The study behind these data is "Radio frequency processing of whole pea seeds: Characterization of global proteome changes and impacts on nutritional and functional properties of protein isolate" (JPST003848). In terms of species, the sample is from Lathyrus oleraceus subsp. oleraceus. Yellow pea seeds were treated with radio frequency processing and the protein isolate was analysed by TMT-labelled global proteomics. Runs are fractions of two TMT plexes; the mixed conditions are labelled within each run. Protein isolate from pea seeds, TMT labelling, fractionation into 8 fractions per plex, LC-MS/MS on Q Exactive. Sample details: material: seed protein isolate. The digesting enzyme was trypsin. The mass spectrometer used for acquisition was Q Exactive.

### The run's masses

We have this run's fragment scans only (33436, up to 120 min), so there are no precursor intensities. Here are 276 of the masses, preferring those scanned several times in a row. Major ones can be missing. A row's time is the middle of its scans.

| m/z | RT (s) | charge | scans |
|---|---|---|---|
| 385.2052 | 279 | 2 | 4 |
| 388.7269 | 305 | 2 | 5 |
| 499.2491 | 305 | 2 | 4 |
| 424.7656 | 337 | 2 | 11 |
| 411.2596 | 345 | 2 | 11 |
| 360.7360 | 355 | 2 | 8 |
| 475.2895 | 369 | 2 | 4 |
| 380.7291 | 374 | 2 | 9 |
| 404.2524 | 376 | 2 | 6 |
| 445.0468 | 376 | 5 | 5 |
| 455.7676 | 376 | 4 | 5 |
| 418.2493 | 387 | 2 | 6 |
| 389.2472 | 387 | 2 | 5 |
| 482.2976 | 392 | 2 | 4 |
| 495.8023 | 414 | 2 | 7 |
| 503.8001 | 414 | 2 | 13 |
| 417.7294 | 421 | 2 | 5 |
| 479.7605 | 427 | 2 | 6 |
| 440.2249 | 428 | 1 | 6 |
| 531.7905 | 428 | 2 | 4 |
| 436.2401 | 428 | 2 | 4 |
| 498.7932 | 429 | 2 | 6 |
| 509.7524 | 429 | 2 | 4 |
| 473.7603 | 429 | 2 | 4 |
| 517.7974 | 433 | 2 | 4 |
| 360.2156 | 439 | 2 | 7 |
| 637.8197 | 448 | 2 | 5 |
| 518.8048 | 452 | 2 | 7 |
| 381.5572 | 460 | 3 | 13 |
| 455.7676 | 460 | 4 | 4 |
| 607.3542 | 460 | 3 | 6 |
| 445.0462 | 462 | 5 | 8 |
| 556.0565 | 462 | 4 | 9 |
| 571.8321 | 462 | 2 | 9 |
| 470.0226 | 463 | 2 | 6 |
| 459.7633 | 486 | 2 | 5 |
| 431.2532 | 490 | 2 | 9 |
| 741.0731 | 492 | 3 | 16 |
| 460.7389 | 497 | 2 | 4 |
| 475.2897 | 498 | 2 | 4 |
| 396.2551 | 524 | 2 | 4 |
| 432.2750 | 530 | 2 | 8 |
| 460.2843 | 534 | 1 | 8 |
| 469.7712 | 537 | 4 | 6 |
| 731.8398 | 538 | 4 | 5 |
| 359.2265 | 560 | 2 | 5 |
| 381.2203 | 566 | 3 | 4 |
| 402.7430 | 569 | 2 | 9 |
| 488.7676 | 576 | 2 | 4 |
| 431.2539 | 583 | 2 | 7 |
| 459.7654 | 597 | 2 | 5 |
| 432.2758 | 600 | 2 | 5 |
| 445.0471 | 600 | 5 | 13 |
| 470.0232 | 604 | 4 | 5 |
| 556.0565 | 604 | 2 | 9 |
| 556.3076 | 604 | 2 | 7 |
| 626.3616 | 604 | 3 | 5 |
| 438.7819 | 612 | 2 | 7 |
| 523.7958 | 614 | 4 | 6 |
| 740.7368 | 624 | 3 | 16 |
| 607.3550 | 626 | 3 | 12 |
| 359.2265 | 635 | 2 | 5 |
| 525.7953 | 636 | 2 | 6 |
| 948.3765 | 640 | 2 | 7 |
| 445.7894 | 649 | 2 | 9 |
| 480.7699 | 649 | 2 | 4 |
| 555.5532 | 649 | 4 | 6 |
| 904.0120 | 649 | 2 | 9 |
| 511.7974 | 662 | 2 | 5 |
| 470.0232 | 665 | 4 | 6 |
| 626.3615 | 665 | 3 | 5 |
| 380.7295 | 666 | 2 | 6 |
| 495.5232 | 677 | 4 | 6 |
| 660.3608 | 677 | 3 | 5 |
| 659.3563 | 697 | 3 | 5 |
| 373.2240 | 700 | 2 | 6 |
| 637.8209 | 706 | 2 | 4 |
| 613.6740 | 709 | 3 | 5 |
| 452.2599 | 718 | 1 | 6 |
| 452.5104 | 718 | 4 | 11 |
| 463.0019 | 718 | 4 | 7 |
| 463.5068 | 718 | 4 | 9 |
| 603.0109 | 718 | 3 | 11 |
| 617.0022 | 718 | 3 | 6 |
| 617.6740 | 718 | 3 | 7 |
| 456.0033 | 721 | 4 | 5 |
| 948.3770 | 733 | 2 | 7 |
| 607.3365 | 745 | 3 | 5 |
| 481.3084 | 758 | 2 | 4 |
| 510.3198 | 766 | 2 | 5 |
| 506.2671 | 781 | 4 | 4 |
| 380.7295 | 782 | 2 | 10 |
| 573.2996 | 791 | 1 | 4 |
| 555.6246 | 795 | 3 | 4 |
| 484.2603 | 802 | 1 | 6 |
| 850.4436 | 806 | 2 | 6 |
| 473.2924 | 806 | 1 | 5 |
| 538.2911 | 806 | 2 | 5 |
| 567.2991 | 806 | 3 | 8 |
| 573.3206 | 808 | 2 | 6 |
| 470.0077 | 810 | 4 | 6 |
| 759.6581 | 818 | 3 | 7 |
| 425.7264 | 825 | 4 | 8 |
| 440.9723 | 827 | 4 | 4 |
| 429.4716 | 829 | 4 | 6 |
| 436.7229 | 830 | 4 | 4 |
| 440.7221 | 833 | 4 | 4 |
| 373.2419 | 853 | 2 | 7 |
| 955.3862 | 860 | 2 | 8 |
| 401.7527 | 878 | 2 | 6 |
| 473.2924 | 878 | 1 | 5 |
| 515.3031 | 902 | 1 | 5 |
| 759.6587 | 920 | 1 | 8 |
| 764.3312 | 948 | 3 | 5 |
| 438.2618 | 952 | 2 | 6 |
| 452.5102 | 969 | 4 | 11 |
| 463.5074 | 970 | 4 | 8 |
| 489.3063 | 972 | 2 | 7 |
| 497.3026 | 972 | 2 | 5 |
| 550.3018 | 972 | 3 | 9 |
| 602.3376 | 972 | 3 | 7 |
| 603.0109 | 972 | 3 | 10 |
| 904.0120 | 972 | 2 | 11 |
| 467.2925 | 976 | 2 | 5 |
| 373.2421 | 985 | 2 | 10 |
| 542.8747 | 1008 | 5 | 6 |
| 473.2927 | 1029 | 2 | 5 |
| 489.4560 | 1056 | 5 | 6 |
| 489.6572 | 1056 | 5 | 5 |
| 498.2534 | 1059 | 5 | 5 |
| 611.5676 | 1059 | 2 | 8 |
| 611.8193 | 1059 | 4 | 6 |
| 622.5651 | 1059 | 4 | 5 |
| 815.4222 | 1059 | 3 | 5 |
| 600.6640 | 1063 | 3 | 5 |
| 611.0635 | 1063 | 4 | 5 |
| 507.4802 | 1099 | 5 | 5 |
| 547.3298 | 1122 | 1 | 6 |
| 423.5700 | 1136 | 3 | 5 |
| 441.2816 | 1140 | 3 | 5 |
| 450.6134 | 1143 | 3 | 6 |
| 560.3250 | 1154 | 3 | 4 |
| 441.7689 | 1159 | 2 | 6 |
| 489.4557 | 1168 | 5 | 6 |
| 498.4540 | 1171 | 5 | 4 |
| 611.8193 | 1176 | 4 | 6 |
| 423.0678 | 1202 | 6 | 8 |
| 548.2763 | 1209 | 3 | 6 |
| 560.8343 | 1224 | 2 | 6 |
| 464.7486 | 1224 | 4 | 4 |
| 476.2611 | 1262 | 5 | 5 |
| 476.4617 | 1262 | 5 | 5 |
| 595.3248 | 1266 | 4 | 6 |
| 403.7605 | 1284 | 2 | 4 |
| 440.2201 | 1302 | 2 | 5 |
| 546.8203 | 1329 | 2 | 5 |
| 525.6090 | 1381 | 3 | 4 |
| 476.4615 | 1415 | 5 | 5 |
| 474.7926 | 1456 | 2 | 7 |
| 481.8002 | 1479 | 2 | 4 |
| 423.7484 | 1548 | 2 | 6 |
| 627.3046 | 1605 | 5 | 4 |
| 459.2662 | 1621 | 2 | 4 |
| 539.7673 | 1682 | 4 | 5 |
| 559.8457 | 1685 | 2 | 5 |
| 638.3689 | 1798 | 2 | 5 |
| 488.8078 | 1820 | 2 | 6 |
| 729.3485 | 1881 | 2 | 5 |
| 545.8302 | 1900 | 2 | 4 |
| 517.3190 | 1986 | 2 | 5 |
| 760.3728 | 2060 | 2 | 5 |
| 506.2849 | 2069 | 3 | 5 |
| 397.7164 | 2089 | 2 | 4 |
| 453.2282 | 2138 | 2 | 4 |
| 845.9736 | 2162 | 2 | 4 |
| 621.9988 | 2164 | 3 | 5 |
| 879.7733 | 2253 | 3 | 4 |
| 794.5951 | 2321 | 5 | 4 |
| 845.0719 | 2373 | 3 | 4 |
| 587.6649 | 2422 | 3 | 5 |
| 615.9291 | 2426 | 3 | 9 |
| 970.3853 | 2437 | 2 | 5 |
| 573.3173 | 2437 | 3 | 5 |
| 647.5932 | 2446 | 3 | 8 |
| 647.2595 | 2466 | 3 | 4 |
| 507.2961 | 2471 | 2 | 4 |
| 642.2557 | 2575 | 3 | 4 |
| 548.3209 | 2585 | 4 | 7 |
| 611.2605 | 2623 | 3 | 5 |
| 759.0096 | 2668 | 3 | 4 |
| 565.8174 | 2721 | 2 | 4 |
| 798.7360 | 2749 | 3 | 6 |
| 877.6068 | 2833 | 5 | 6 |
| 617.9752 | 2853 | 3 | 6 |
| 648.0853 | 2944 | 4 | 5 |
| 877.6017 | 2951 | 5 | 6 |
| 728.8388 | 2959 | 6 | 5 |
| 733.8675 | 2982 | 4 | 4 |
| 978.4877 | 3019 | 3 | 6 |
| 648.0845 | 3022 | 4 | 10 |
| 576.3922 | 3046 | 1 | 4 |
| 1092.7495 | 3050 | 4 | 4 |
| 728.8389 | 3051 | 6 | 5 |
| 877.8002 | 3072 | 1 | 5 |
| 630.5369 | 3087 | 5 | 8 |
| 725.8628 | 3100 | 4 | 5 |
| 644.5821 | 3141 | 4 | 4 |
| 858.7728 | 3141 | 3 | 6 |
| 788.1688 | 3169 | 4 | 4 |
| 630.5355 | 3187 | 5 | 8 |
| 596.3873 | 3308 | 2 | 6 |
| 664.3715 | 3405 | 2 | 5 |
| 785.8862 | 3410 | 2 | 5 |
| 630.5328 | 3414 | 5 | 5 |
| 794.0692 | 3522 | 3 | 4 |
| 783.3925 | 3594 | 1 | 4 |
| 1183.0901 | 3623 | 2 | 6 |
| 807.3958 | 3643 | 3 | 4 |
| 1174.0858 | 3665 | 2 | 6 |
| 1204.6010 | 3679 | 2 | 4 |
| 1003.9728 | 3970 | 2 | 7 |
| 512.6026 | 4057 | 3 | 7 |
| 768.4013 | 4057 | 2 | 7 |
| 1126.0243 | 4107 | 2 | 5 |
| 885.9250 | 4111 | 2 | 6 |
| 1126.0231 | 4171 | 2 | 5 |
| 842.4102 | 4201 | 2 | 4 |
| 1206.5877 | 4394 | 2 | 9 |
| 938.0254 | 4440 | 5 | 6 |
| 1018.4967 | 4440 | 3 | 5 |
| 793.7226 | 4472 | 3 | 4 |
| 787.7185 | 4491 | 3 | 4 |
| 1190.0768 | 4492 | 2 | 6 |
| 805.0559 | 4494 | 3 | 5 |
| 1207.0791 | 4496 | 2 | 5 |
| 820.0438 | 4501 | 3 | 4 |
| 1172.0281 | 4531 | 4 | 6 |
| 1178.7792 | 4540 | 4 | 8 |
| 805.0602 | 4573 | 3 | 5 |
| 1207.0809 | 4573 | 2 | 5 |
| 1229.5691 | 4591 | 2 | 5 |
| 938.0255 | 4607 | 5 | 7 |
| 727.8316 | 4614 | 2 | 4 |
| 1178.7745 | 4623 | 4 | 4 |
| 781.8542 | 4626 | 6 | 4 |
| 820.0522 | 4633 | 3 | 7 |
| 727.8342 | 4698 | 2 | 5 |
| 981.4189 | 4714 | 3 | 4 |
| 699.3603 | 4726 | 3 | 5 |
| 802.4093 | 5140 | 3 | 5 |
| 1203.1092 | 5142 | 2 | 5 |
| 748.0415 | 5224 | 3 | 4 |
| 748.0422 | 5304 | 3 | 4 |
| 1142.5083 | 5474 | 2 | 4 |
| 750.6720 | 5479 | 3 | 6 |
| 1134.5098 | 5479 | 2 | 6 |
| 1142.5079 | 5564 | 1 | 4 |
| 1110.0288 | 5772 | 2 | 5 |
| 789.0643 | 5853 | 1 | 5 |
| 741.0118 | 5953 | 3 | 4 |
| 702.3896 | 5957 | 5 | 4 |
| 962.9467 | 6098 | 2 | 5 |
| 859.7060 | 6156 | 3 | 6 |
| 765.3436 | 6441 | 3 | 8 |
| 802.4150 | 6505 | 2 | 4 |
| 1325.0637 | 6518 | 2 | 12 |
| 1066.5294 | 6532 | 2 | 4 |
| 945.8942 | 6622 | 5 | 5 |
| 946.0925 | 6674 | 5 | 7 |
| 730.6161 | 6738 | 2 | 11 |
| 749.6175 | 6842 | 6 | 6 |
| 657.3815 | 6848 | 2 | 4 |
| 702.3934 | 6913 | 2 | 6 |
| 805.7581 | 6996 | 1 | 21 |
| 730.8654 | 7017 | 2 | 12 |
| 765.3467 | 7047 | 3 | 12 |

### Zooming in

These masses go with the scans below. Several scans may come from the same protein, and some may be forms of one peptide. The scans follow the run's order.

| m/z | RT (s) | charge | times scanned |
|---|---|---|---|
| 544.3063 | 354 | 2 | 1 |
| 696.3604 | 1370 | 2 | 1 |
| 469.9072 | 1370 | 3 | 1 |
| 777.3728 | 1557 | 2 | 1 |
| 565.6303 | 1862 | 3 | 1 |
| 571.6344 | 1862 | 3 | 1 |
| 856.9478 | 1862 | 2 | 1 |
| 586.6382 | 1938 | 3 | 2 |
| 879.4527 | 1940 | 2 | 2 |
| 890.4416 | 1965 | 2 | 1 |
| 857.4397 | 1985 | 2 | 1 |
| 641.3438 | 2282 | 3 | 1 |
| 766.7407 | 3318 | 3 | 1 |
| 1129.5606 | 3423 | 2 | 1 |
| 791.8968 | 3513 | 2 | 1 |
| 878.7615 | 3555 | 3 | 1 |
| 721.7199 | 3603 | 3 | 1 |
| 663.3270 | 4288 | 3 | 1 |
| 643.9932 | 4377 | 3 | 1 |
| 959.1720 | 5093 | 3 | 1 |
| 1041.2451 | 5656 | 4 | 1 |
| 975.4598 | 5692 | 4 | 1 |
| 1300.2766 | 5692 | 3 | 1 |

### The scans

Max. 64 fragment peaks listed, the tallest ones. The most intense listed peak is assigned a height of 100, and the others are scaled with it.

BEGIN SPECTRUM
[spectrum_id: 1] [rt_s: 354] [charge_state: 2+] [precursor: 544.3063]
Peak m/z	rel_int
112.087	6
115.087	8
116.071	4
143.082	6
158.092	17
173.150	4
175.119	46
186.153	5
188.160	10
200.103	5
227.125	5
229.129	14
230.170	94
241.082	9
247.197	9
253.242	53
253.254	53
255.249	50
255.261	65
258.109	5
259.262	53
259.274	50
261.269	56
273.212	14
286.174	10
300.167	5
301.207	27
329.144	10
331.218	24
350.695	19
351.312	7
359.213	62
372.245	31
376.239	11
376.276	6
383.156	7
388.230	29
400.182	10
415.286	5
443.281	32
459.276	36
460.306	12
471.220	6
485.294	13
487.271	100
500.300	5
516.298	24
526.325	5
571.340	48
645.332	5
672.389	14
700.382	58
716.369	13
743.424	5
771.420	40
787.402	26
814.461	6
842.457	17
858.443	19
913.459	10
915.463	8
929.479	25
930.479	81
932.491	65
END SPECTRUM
Sequences that fit:
  [TMT6plex]-AAAQEAAAR [99%]
From: Uncharacterized protein (KIW84_050953, A0A9D5ACU2)
Annotated peaks:
230.170: whole tag
700.382: b5
571.340: b4
175.119: y1
771.420: b6
443.281: b3
372.245: b2
388.230: y4
301.207: b1
787.402: y8
158.092: y1-NH3
842.457: b7
672.389: a5
229.129: y2-NH3
273.212: a1
716.369: y7
329.144: AQE internal
400.182: AAQE internal
112.087: R-NH3 immonium
814.461: a7
743.424: a6
300.167: y3-NH3
415.286: a3
645.332: y6

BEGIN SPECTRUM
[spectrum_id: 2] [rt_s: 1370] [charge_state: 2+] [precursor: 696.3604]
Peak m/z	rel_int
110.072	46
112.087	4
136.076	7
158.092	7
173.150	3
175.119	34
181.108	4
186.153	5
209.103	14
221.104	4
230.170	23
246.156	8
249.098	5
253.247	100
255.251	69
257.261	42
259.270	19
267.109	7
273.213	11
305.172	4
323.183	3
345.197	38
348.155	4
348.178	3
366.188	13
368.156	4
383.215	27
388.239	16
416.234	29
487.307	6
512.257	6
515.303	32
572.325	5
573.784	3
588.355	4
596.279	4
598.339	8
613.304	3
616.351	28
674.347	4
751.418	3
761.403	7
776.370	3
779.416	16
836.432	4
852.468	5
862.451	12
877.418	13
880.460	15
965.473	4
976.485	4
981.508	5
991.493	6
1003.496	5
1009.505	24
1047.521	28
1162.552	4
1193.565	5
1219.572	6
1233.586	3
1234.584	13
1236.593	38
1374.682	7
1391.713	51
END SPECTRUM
Sequences that fit:
  [TMT6plex]-DAVTYTEHAR [99%]
From: Histone H4 (P62788)
Annotated peaks:
1391.713: parent
110.072: H immonium
345.197: b1
175.119: y1
515.303: b3
416.234: b2
1047.521: y9
616.351: b4
383.215: y3
1009.505: b7
230.170: whole tag
779.416: b5
388.239: a2
880.460: b6
209.103: HA internal
366.188: y3-NH3
877.418: y7
862.451: b6-H2O
598.339: b4-H2O
246.156: y2
136.076: Y immonium
267.109: EH internal
158.092: y1-NH3
761.403: b5-H2O
487.307: a3
991.493: b7-H2O
512.257: y4
249.098: EH-H2O internal
981.508: a7
852.468: a6
976.485: y8
588.355: a4
181.108: HA-CO internal
112.087: R-NH3 immonium
596.279: y5-NH3
368.156: TEH internal
751.418: a5
776.370: y6
613.304: y5
573.784: b8^2+

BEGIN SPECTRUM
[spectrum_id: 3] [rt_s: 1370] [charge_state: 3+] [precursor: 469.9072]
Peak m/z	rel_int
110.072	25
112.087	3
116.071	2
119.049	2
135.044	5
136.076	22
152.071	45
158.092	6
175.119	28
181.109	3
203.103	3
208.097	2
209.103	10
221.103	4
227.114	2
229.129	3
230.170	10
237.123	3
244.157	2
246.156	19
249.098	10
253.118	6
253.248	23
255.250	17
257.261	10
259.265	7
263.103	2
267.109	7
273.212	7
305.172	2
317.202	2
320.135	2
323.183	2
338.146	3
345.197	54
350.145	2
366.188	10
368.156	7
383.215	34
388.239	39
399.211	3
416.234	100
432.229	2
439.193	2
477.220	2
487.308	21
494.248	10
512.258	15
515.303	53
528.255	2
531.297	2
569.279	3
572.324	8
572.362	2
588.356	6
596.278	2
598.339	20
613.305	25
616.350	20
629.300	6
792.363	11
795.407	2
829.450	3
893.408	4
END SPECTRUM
Sequences that fit: not identified

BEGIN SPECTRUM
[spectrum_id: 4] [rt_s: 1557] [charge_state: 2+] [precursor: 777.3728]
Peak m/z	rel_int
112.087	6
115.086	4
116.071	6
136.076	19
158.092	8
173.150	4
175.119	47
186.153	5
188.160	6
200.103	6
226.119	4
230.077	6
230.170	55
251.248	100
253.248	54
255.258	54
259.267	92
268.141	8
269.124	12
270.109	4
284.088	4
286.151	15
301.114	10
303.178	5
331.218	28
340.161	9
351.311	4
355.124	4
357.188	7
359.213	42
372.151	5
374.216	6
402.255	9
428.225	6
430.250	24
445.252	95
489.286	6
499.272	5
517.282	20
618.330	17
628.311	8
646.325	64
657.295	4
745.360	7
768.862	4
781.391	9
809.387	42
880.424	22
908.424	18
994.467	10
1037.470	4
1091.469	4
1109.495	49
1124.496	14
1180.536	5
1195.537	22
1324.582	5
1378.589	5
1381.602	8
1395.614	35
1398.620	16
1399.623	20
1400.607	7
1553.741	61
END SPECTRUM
Sequences that fit:
  [TMT6plex]-EASEYANDAAQR [99%]
From: Uncharacterized protein (KIW84_040763, A0A9D5AKI1)
Annotated peaks:
445.252: y4
646.325: b4
1553.741: parent
230.170: whole tag
1109.495: b8
175.119: y1
359.213: b1
809.387: b5
331.218: a1
430.250: b2
880.424: b6
1195.537: y11
517.282: b3
136.076: Y immonium
908.424: y8
618.330: a4
286.151: y2-NH3
1124.496: y10
994.467: b7
301.114: AND internal
402.255: a2
781.391: a5
158.092: y1-NH3
628.311: b4-H2O
745.360: y7
357.188: y3-NH3
230.077: ND internal
200.103: AQ internal
428.225: y4-NH3
374.216: y3
489.286: a3
112.087: R-NH3 immonium
1180.536: b9
499.272: b3-H2O
303.178: y2
372.151: ANDA internal
657.295: y6-NH3
1037.470: y9
768.862: parent-NH3^2+

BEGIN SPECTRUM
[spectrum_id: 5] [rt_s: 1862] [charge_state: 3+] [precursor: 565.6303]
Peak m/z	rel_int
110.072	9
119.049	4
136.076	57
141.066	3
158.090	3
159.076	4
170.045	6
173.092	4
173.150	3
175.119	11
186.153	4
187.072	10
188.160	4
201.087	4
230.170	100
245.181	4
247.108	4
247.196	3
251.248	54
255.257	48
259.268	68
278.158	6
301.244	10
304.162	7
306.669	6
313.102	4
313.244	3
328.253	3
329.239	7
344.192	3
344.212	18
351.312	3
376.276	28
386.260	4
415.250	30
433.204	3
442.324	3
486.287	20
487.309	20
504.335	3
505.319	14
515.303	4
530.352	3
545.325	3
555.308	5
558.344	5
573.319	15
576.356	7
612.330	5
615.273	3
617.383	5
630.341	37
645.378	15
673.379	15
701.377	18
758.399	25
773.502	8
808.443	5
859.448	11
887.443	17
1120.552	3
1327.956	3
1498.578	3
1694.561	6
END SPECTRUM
Sequences that fit: no reliable match

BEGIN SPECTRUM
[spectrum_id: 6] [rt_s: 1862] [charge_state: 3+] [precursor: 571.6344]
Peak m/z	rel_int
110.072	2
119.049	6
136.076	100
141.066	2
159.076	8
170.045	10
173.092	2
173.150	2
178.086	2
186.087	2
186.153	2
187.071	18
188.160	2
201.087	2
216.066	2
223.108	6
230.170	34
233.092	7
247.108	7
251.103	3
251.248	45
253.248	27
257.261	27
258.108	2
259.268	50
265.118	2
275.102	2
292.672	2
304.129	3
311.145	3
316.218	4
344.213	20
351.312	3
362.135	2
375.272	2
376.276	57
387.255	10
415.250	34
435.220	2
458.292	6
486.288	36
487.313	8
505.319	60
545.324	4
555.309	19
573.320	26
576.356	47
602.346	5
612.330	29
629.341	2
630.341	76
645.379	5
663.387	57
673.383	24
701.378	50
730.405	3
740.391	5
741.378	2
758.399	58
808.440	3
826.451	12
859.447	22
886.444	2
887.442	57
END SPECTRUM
Sequences that fit:
  [TMT6plex]-NAASGAGEYSAEK[TMT6plex] [99%]
From: Uncharacterized protein (KIW84_040763, A0A9D5AKI1)
Annotated peaks:
136.076: Y immonium
630.341: b5
505.319: y2
758.399: b7
376.276: y1
887.442: b8
663.387: y4
701.378: b6
576.356: y3
486.288: b3
415.250: b2
230.170: whole tag
612.330: b5-H2O
573.320: b4
673.383: a6
859.447: a8
344.213: b1
555.309: b4-H2O
187.071: GE internal
826.451: y5
387.255: a2
159.076: AS internal
233.092: YS-H2O internal
223.108: YS-CO internal
458.292: a3
740.391: b7-H2O
645.379: y4-H2O
602.346: a5
316.218: a1
545.324: a4
730.405: a7
251.103: YS internal
808.440: y5-H2O
141.066: AS-H2O internal
173.092: AE-CO internal
201.087: AE internal
258.108: AGE internal
741.378: b7-NH3
186.087: GAG internal

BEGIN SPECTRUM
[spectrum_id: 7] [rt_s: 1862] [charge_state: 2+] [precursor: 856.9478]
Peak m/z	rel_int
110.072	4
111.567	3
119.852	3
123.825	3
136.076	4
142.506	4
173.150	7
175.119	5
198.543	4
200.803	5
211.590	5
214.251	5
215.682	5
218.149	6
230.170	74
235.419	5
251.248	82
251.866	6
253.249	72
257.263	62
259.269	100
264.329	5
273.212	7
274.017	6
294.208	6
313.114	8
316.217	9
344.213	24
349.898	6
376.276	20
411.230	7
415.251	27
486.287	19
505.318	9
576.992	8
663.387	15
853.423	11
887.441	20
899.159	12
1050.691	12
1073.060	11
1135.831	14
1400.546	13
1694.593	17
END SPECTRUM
Same neutral mass as scan 6, at another charge and at about the same time. The peaks in common include scan 6's b1, b2, b3, b8, y1, y2 and y4.
Sequences that fit:
  [TMT6plex]-NAASGAGEYSAEK[TMT6plex] [99%]
From: Uncharacterized protein (KIW84_040763, A0A9D5AKI1)
Annotated peaks:
230.170: whole tag
415.251: b2
344.213: b1
887.441: b8
376.276: y1
486.287: b3
663.387: y4
316.217: a1
505.318: y2
136.076: Y immonium

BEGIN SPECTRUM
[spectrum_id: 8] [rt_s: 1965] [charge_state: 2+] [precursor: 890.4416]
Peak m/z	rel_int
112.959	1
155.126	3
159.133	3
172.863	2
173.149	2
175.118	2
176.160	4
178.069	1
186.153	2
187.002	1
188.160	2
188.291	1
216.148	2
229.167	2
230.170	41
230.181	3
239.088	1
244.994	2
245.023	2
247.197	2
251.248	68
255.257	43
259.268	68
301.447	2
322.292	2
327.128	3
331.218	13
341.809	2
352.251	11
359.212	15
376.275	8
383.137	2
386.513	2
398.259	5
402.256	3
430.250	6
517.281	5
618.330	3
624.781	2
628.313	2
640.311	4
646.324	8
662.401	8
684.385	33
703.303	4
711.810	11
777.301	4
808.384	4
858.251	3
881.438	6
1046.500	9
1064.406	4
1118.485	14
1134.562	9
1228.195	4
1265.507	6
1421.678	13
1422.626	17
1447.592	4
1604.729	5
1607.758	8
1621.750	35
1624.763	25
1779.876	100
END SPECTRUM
Sequences that fit:
  [TMT6plex]-EASEYATDSAQK[TMT6plex] plus a sodium ion in place of a proton (+21.982 Da), site not determined [90%]
From: Uncharacterized protein (KIW84_040763, A0A9D5AKI1)
Annotated peaks:
1779.876: parent
230.170: whole tag
359.212: b1
1118.485: b8
1421.678: y11
331.218: a1
1134.562: y8
662.401: y4
376.275: y1
646.324: b4
430.250: b2
881.438: parent-H2O^2+
517.281: b3
618.330: a4
402.256: a2
628.313: b4-H2O

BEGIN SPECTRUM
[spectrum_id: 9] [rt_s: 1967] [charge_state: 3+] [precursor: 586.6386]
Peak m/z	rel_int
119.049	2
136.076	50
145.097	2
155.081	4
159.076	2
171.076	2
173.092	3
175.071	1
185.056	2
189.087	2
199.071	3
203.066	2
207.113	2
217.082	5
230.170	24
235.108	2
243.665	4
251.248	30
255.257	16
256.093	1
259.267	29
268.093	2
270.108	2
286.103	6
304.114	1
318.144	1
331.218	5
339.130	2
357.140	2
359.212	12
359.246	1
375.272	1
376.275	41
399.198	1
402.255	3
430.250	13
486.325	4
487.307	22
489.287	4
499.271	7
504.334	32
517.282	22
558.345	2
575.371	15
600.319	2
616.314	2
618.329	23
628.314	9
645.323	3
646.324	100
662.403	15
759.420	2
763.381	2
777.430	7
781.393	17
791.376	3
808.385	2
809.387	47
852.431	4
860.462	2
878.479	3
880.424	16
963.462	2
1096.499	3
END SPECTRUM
Relative to scan 8, the neutral mass is about 21.97 Da lighter. Shared peaks include scan 8's b1, b2, b3, b4, y1 and y4. Moved by the same mass: that scan's b8 to 1096.499.
Sequences that fit:
  [TMT6plex]-EASEYATDSAQK[TMT6plex] [99%]
From: Uncharacterized protein (KIW84_040763, A0A9D5AKI1)
Annotated peaks:
646.324: b4
136.076: Y immonium
809.387: b5
376.275: y1
504.334: y2
230.170: whole tag
618.329: a4
487.307: y2-NH3
517.282: b3
781.393: a5
880.424: b6
575.371: y3
662.403: y4
430.250: b2
359.212: b1
628.314: b4-H2O
777.430: y5
499.271: b3-H2O
286.103: TDS-H2O internal
217.082: SE internal
331.218: a1
489.287: a3
852.431: a6
155.081: AT-H2O internal
486.325: y2-H2O
878.479: y6
402.255: a2
173.092: AT internal
199.071: SE-H2O internal
791.376: b5-H2O
1096.499: b8
159.076: AS internal
185.056: DS-H2O internal
207.113: YA-CO internal
203.066: DS internal
189.087: SE-CO internal
235.108: YA internal
860.462: y6-H2O
558.345: y3-NH3
759.420: y5-H2O
145.097: AT-CO internal
963.462: b7-H2O
304.114: TDS internal
175.071: DS-CO internal
359.246: y1-NH3

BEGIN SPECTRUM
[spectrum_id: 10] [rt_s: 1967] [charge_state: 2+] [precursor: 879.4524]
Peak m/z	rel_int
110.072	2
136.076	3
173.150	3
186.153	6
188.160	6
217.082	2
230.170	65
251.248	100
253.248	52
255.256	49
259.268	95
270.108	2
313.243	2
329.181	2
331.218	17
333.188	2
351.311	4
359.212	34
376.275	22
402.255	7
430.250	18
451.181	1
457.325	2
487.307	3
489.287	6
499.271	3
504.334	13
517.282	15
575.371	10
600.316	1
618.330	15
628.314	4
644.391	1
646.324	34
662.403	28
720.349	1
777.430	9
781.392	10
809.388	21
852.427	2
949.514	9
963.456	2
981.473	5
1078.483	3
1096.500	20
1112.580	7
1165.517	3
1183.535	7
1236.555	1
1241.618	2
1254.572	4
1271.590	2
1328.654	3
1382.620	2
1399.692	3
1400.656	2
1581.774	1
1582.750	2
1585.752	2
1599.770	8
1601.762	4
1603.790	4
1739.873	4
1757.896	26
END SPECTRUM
Same neutral mass as scan 9, in a different charge state and at about the same time. Shared peaks include that scan's b4, b5, b8, y1, y2, y3, y4 and y5.
Sequences that fit:
  [TMT6plex]-EASEYATDSAQK[TMT6plex] [99%]
From: Uncharacterized protein (KIW84_040763, A0A9D5AKI1)
Annotated peaks:
230.170: whole tag
359.212: b1
646.324: b4
662.403: y4
1757.896: parent
376.275: y1
809.388: b5
1096.500: b8
430.250: b2
331.218: a1
517.282: b3
618.330: a4
504.334: y2
781.392: a5
575.371: y3
949.514: y7
777.430: y5
402.255: a2
1183.535: b9
1112.580: y8
489.287: a3
981.473: b7
1254.572: b10
628.314: b4-H2O
1328.654: y10
1399.692: y11
487.307: y2-NH3
136.076: Y immonium
1078.483: b8-H2O
499.271: b3-H2O
1165.517: b9-H2O
1241.618: y9
1382.620: b11
963.456: b7-H2O
451.181: ASEY internal
644.391: y4-H2O
1236.555: b10-H2O

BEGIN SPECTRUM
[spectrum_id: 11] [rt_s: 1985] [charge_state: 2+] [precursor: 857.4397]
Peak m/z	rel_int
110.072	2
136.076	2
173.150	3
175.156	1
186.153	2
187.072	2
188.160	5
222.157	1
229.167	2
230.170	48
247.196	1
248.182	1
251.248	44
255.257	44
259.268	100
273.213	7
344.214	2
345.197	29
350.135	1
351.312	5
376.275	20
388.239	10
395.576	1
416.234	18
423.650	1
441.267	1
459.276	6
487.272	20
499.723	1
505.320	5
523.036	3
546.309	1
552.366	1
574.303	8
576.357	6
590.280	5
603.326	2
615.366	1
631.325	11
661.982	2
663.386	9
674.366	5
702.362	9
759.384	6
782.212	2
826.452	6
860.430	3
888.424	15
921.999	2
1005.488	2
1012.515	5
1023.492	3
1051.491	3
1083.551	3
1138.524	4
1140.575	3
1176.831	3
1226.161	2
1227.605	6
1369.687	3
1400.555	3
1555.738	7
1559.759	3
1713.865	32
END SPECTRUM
Compared with scan 6, the neutral mass is about 0.98 Da heavier. Recurring here: scan 6's y1, y2, y3, y4 and y5. Moved by the same mass: scan 6's b1 to 345.197, b2 to 416.234, b3 to 487.272, b4 to 574.303, b5 to 631.325.
Sequences that fit:
  [TMT6plex]-N[Deamidated]AASGAGEYSAEK[TMT6plex] [99%]
From: Uncharacterized protein (KIW84_040763, A0A9D5AKI1)
Annotated peaks:
230.170: whole tag
1713.865: parent
345.197: b1
487.272: b3
376.275: y1
416.234: b2
888.424: b8
631.325: b5
388.239: a2
702.362: b6
663.386: y4
574.303: b4
1227.605: y10
576.357: y3
459.276: a3
826.452: y5
759.384: b7
505.320: y2
1012.515: y7
674.366: a6
1138.524: b10
1083.551: y8
1140.575: y9
860.430: a8
1369.687: y12
1051.491: b9
1023.492: a9
136.076: Y immonium
603.326: a5
546.309: a4
350.135: GEY internal

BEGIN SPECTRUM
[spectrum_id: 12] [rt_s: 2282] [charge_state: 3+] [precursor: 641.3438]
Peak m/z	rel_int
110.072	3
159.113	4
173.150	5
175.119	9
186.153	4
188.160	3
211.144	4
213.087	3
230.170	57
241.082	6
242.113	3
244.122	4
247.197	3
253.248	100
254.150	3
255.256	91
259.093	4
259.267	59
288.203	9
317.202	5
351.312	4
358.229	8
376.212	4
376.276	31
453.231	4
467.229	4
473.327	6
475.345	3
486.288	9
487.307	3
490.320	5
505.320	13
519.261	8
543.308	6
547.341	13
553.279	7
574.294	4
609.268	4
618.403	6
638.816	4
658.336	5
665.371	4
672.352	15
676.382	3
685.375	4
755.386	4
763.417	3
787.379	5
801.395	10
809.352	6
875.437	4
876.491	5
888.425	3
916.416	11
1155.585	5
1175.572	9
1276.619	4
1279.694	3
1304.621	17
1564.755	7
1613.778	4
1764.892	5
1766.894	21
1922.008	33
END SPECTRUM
Sequences that fit:
  [TMT6plex]-SSDREEIEEIEK[TMT6plex] [99%]
From: Sucrose synthase 2 (SUS2, O24301)
Annotated peaks:
230.170: whole tag
1922.008: parent
376.276: y1
1304.621: b9
505.320: y2
916.416: b6-NH3
1175.572: b8
486.288: y6-H2O^2+
519.261: b3
618.403: y3
317.202: b1
876.491: y5
787.379: b5-NH3
658.336: b4-NH3
467.229: b6^2+
1276.619: a9
487.307: y2-H2O

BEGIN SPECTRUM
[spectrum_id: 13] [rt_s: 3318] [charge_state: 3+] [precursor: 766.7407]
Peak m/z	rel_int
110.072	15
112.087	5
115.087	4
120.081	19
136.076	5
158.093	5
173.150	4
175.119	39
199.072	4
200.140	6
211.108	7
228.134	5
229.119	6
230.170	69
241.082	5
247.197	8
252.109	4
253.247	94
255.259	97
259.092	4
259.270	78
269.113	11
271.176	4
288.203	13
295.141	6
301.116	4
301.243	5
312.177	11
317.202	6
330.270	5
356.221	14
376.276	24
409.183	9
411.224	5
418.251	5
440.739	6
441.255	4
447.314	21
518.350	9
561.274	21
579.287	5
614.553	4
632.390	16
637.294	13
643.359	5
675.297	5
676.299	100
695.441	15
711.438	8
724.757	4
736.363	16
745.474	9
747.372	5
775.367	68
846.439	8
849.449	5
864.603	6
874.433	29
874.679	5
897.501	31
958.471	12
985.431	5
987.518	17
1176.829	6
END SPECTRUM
Sequences that fit: none found

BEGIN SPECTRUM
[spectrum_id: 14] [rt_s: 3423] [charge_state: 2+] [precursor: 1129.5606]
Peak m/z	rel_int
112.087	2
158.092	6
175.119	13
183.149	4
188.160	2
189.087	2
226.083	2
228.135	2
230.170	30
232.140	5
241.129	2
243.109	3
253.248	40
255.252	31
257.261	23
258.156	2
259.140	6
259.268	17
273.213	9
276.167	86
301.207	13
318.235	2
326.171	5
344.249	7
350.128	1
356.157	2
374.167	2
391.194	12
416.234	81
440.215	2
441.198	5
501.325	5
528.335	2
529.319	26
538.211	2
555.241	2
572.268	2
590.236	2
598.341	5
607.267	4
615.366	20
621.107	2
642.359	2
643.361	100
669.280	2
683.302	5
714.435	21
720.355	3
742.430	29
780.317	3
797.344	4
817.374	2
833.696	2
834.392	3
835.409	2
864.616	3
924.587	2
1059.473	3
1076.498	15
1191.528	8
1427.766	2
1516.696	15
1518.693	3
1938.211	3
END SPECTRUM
Sequences that fit:
  [TMT6plex]-ADLNVPLDDNQNITDDTR [99%]
From: Phosphoglycerate kinase (KIW84_010283, A0A9D5B9J8)
Annotated peaks:
643.361: b4
276.167: y2
416.234: b2
230.170: whole tag
742.430: b5
529.319: b3
714.435: a5
615.366: a4
1076.498: y9
1516.696: y13
175.119: y1
301.207: b1
391.194: y3
273.213: a1
1191.528: y10
158.092: y1-NH3
259.140: y2-NH3
501.325: a3
326.171: PLD internal
683.302: PLDDNQ internal
441.198: PLDD internal
607.267: y5
243.109: NQ internal
1059.473: y9-NH3
720.355: y6
834.392: y7
555.241: PLDDN internal
112.087: R-NH3 immonium
374.167: y3-NH3
228.135: LN internal
817.374: y7-NH3
258.156: y2-H2O

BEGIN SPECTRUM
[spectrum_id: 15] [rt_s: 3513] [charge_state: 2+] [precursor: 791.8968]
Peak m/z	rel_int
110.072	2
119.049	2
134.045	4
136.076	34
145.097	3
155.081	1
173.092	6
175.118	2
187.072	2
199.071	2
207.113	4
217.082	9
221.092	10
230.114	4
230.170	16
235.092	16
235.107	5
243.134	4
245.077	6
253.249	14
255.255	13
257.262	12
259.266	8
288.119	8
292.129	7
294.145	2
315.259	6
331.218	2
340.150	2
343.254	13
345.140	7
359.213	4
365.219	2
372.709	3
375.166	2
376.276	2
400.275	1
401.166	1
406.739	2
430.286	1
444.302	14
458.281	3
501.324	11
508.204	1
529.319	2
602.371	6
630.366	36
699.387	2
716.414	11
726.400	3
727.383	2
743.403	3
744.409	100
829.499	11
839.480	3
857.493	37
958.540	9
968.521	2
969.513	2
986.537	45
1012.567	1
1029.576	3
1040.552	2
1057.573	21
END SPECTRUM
Sequences that fit:
  [TMT6plex]-LTGENLEAYGATD [99%]
From: N-acetyltransferase domain-containing protein (KIW84_062917, A0A9D4W7K5)
Annotated peaks:
744.409: b5
986.537: b7
857.493: b6
630.366: b4
136.076: Y immonium
1057.573: b8
230.170: whole tag
235.092: y2
444.302: b2
343.254: b1
829.499: a6
501.324: b3
716.414: a5
221.092: YG internal
217.082: y2-H2O
958.540: a7
288.119: y3-H2O
345.140: y4-H2O
292.129: AYG internal
173.092: AT internal
315.259: a1
602.371: a4
235.107: AY internal
230.114: GAT internal
207.113: AY-CO internal
134.045: y1
243.134: LE internal
1029.576: a8
839.480: b6-H2O
145.097: AT-CO internal
726.400: b5-H2O
727.383: b5-NH3
969.513: b7-NH3
1040.552: b8-NH3
187.072: GE internal
968.521: b7-H2O
155.081: AT-H2O internal
508.204: y5-H2O

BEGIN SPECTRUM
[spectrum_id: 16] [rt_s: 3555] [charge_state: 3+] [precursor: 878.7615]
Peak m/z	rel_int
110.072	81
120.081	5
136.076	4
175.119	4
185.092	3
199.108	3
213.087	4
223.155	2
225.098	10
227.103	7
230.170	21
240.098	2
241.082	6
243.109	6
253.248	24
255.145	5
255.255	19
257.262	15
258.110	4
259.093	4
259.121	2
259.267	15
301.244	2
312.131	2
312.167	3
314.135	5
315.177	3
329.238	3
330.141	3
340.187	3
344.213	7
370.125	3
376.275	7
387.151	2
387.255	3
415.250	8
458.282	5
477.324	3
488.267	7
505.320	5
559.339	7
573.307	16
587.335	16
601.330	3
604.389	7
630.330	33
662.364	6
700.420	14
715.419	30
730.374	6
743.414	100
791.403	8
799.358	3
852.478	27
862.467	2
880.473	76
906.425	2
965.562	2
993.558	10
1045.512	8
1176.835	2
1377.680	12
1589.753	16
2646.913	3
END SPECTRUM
Sequences that fit:
  [TMT6plex]-NAWESIDPDSERVDEYGLGPR [90%]
From: Coatomer subunit gamma (KIW84_074296, A0A9D4ZWN5)
Annotated peaks:
230.170: whole tag
1589.753: y14
1377.680: y12
1045.512: b7
415.250: b2
791.403: y7
344.213: b1
730.374: b4
662.364: y6
255.145: y2-NH3
175.119: y1
136.076: Y immonium
312.167: y3-NH3
601.330: b3
387.255: a2
906.425: y8

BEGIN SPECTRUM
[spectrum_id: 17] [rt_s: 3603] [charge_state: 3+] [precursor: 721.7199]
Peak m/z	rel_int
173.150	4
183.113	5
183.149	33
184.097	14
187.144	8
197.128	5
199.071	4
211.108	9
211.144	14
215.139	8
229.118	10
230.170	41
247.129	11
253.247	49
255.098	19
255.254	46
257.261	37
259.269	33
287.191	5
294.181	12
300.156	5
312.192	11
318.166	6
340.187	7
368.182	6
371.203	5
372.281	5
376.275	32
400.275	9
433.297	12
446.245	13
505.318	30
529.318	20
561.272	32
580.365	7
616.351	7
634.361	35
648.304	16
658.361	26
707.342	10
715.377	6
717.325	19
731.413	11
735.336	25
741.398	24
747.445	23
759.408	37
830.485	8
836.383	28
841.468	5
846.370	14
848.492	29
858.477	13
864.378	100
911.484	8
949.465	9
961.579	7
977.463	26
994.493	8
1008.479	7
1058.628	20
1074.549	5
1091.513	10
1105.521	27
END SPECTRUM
Sequences that fit:
  [TMT6plex]-TDDSSELQPLTLEEK[TMT6plex] [99%]
From: Uncharacterized protein (KIW84_030951, A0A9D4XRX0)
Annotated peaks:
864.378: b6
230.170: whole tag
634.361: y3
183.149: PL-CO internal
376.275: y1
561.272: b3
505.318: y2
848.492: y5
836.383: a6
1105.521: b8
977.463: b7
735.336: b5
747.445: y4
1058.628: y7
717.325: b5-H2O
648.304: b4
211.144: PL internal
846.370: b6-H2O
446.245: b2
294.181: PLT-H2O internal
312.192: PLT internal
707.342: a5
949.465: a7
187.144: LT-CO internal
830.485: y5-H2O
215.139: LT internal
616.351: y3-H2O
961.579: y6
197.128: LT-H2O internal

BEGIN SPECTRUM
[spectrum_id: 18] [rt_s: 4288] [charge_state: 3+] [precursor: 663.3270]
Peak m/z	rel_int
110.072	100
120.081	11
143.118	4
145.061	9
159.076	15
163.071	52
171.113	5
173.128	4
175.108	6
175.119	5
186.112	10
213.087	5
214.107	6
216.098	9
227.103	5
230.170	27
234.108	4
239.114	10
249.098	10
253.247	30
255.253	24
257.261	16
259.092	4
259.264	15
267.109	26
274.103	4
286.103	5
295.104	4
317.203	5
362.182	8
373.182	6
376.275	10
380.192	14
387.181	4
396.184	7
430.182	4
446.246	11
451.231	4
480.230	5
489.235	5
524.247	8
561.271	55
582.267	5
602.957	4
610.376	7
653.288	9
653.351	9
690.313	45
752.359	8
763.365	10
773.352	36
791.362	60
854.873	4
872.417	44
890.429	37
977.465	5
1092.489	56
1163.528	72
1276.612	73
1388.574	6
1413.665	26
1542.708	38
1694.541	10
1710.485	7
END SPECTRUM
Sequences that fit:
  [TMT6plex]-SEDETVSDAIHEIVASG [99%]
From: a variant or close relative of Coatomer subunit gamma (KIW84_074296, A0A9D4ZWN5)
Annotated peaks:
110.072: H immonium
1276.612: b10
1163.528: b9
791.362: b5
1092.489: b8
561.271: b3
163.071: y2
690.313: b4
872.417: b6-H2O
1542.708: b12
890.429: b6
773.352: b5-H2O
230.170: whole tag
1413.665: b11
267.109: HE internal
159.076: AS internal
380.192: IHE internal
446.246: b2
249.098: HE-H2O internal
239.114: HE-CO internal
763.365: a5
145.061: y2-H2O
216.098: y3-H2O
362.182: IHE-H2O internal
977.465: b7
171.113: VA internal
317.203: b1
451.231: AIHE internal
234.108: y3
274.103: SDA internal
143.118: VA-CO internal

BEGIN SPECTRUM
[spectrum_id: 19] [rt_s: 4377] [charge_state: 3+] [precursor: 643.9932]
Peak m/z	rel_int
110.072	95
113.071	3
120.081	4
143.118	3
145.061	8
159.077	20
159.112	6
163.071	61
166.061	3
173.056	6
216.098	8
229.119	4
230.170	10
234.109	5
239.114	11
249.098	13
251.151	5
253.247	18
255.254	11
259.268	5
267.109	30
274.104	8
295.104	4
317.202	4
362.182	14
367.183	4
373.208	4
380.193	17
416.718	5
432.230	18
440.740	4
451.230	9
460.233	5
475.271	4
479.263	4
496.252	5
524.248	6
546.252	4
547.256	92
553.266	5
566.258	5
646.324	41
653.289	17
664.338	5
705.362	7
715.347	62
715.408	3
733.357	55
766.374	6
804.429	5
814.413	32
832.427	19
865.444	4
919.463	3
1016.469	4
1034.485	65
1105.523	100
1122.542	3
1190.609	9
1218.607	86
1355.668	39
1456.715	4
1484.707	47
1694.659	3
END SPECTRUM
Sequences that fit:
  [TMT6plex]-SDDVSVSDAIHEIVASG [99%]
From: Coatomer subunit gamma (KIW84_074296, A0A9D4ZWN5)
Annotated peaks:
1105.523: b9
110.072: H immonium
547.256: b3
1218.607: b10
1034.485: b8
715.347: b5-H2O
163.071: y2
733.357: b5
1484.707: b12
646.324: b4
1355.668: b11
814.413: b6-H2O
267.109: HE internal
159.077: AS internal
832.427: b6
432.230: b2
380.193: IHE internal
362.182: IHE-H2O internal
249.098: HE-H2O internal
239.114: HE-CO internal
230.170: whole tag
1190.609: a10
451.230: AIHE internal
145.061: y2-H2O
216.098: y3-H2O
274.104: SDA internal
705.362: a5
251.151: IH internal
234.109: y3
804.429: a6
1456.715: a12
373.208: VSVS internal
479.263: HEIV internal
317.202: b1
1016.469: b8-H2O
919.463: b7

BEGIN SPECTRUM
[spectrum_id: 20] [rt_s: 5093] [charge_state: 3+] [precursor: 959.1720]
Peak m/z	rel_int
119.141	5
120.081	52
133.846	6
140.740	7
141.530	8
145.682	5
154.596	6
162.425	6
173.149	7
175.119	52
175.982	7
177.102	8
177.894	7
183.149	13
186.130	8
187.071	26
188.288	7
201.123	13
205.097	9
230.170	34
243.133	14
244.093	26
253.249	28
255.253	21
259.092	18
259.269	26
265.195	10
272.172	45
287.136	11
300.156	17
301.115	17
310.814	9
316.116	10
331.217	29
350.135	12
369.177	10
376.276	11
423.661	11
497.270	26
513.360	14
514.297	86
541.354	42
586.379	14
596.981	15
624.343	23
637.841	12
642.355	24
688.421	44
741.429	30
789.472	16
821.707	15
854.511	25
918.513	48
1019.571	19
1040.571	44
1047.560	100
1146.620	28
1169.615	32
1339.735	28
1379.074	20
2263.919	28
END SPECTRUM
Sequences that fit:
  [TMT6plex]-TPIFTEEVFGGEGIEGEIVQPIER [99%]
From: ER membrane protein complex subunit 10 (KIW84_033402, A0A9D4XWJ2)
Annotated peaks:
1047.560: b7
514.297: y4
120.081: F immonium
175.119: y1
918.513: b6
1040.571: y9
688.421: b4
541.354: b3
230.170: whole tag
1169.615: y10
741.429: y6
331.217: b1
1146.620: b8
1339.735: y12
187.071: GE internal
244.093: GGE internal
497.270: y4-NH3
854.511: y7
642.355: y5
624.343: y5-H2O
259.092: EE internal
301.115: GGEG internal
300.156: EGI internal
789.472: b5
243.133: IE internal
513.360: a3
287.136: y2-NH3
316.116: EGE internal
205.097: FG internal
177.102: FG-CO internal

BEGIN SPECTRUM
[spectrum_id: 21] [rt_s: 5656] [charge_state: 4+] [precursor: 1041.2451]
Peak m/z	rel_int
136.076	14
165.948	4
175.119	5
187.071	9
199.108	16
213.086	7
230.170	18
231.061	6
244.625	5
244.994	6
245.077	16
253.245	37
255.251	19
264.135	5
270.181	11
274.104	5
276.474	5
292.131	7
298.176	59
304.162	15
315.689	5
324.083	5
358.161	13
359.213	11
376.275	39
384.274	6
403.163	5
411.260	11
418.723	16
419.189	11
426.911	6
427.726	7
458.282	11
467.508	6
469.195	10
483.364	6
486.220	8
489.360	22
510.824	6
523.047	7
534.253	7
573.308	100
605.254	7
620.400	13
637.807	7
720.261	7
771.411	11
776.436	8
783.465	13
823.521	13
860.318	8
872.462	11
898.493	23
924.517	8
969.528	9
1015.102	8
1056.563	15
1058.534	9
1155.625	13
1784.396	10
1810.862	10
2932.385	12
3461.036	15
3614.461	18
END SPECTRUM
Sequences that fit:
  [TMT6plex]-EVDPTTGEADDDGVEDEYQLEDLEIVSADYMLK[TMT6plex] [90%]
From: a variant or close relative of Coatomer subunit gamma (KIW84_074296, A0A9D4ZWN5)
Annotated peaks:
573.308: b3
376.275: y1
898.493: y5
489.360: y2
230.170: whole tag
1056.563: y7
136.076: Y immonium
783.465: y4
620.400: y3
358.161: LED internal
1155.625: y8
771.411: b5
458.282: b2
872.462: b6
359.213: b1
1058.534: b8
969.528: y6
486.220: QLED internal
534.253: EYQL internal
274.104: SAD internal

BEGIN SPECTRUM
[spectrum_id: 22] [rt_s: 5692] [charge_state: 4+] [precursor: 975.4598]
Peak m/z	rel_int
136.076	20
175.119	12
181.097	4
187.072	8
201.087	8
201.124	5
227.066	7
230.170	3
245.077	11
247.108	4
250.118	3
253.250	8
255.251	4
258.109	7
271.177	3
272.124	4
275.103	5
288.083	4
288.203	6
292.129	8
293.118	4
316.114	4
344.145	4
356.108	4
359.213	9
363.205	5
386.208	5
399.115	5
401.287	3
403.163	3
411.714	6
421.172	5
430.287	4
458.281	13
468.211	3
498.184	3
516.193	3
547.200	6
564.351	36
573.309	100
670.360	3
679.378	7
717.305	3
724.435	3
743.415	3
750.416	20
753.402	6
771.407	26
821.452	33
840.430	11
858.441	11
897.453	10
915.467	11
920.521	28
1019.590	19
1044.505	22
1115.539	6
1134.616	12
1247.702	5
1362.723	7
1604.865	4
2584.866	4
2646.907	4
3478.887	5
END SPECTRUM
Sequences that fit:
  [TMT6plex]-EVDPTSGEAEDDGVEDEYQLEDLDVVAADYILR [99%]
From: Coatomer subunit gamma (KIW84_074296, A0A9D4ZWN5)
Annotated peaks:
573.309: b3
564.351: y4
821.452: y7
920.521: y8
771.407: b5
1044.505: b8
136.076: Y immonium
750.416: y6
1019.590: y9
458.281: b2
175.119: y1
1134.616: y10
840.430: b6-H2O
858.441: b6
245.077: ED internal
915.467: b7
897.453: b7-H2O
359.213: b1
187.072: GE internal
292.129: YQ internal
201.087: EA internal
1362.723: y12
679.378: y5
258.109: GEA internal
227.066: ED-H2O internal
1115.539: b9
288.203: y2
753.402: b5-H2O
1247.702: y11
421.172: EYQ internal
288.083: DDG internal
1604.865: y14
316.114: AED internal
430.287: a2
272.124: DGV internal
344.145: VED internal
271.177: y2-NH3
743.415: a5
670.360: b4
230.170: whole tag
403.163: EYQ-H2O internal
401.287: y3

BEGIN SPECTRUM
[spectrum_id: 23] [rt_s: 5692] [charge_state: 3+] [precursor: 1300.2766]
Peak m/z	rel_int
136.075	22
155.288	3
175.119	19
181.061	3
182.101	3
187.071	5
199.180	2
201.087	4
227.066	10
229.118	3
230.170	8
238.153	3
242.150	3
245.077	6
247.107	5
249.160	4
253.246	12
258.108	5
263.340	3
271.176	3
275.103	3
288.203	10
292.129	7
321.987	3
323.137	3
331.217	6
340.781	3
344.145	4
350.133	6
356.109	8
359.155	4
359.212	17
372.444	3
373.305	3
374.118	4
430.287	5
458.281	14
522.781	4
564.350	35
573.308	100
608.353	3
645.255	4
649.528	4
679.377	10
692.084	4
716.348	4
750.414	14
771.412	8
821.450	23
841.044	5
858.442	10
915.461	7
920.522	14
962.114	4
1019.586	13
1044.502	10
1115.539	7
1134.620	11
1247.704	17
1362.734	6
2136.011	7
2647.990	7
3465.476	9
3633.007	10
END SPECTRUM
The same neutral mass as scan 22, in a different charge state and at about the same time. Shared peaks include that scan's y5, y6, y7, y8, y9, y10, y11 and y12.
Sequences that fit:
  [TMT6plex]-EVDPTSGEAEDDGVEDEYQLEDLDVVAADYILR [99%]
From: Coatomer subunit gamma (KIW84_074296, A0A9D4ZWN5)
Annotated peaks:
573.308: b3
564.350: y4
821.450: y7
136.075: Y immonium
175.119: y1
1247.704: y11
359.212: b1
458.281: b2
750.414: y6
920.522: y8
1019.586: y9
1134.620: y10
1044.502: b8
288.203: y2
679.377: y5
227.066: ED-H2O internal
858.442: b6
771.412: b5
356.109: EDE-H2O internal
230.170: whole tag
292.129: YQ internal
1115.539: b9
915.461: b7
350.133: ADY internal
245.077: ED internal
1362.734: y12
331.217: a1
187.071: GE internal
430.287: a2
258.108: GEA internal
374.118: EDE internal
201.087: EA internal
344.145: VED internal
229.118: VE internal
271.176: y2-NH3
242.150: QL internal

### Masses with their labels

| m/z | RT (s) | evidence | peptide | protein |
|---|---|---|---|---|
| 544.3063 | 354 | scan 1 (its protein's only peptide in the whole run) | [TMT6plex]-AAAQEAAAR | Uncharacterized protein (A0A9D5ACU2) (rests on one peptide) |
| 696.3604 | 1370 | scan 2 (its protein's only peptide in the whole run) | [TMT6plex]-DAVTYTEHAR | Histone H4 (P62788) (rests on one peptide) |
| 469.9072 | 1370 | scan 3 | unassigned | - |
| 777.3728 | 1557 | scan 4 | [TMT6plex]-EASEYANDAAQR | Uncharacterized protein (A0A9D5AKI1) |
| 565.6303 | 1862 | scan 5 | unassigned | - |
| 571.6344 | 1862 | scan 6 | [TMT6plex]-NAASGAGEYSAEK[TMT6plex] | Uncharacterized protein (A0A9D5AKI1) |
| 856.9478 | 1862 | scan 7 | [TMT6plex]-NAASGAGEYSAEK[TMT6plex] | Uncharacterized protein (A0A9D5AKI1) |
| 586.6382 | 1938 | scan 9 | [TMT6plex]-EASEYATDSAQK[TMT6plex] | Uncharacterized protein (A0A9D5AKI1) |
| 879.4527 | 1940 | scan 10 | [TMT6plex]-EASEYATDSAQK[TMT6plex] | Uncharacterized protein (A0A9D5AKI1) |
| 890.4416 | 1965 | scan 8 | [TMT6plex]-EASEYATDSAQK[TMT6plex] and a sodium ion in place of a proton (+21.982 Da), position not fixed by the fragments | Uncharacterized protein (A0A9D5AKI1) |
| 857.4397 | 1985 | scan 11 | [TMT6plex]-N[Deamidated]AASGAGEYSAEK[TMT6plex] | Uncharacterized protein (A0A9D5AKI1) |
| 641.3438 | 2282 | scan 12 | [TMT6plex]-SSDREEIEEIEK[TMT6plex] | SUS2 |
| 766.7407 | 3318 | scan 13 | unassigned | - |
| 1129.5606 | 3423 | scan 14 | [TMT6plex]-ADLNVPLDDNQNITDDTR | Phosphoglycerate kinase (A0A9D5B9J8) |
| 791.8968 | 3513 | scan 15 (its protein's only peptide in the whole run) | [TMT6plex]-LTGENLEAYGATD | N-acetyltransferase domain-containing protein (A0A9D4W7K5) (rests on one peptide) |
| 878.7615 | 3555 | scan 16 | [TMT6plex]-NAWESIDPDSERVDEYGLGPR | Coatomer subunit gamma (A0A9D4ZWN5) |
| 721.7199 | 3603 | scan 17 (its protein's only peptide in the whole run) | [TMT6plex]-TDDSSELQPLTLEEK[TMT6plex] | Uncharacterized protein (A0A9D4XRX0) (rests on one peptide) |
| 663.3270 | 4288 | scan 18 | [TMT6plex]-SEDETVSDAIHEIVASG | a variant or close relative of Coatomer subunit gamma (A0A9D4ZWN5) |
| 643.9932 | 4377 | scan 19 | [TMT6plex]-SDDVSVSDAIHEIVASG | Coatomer subunit gamma (A0A9D4ZWN5) |
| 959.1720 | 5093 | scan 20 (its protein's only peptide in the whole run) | [TMT6plex]-TPIFTEEVFGGEGIEGEIVQPIER | ER membrane protein complex subunit 10 (A0A9D4XWJ2) (rests on one peptide) |
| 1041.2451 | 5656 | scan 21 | [TMT6plex]-EVDPTTGEADDDGVEDEYQLEDLEIVSADYMLK[TMT6plex] | a variant or close relative of Coatomer subunit gamma (A0A9D4ZWN5) |
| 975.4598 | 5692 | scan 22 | [TMT6plex]-EVDPTSGEAEDDGVEDEYQLEDLDVVAADYILR | Coatomer subunit gamma (A0A9D4ZWN5) |
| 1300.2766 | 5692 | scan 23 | [TMT6plex]-EVDPTSGEAEDDGVEDEYQLEDLDVVAADYILR | Coatomer subunit gamma (A0A9D4ZWN5) |

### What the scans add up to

- Scans 4, 6, 7, 8, 9, 10 and 11: 3 peptides of Uncharacterized protein (KIW84_040763, A0A9D5AKI1). These scans cover residues 402-413 and 416-440 of its 460 residues.
- Scans 16, 18, 19, 21, 22 and 23: 5 peptides of Coatomer subunit gamma (KIW84_074296, A0A9D4ZWN5) or of its close relatives.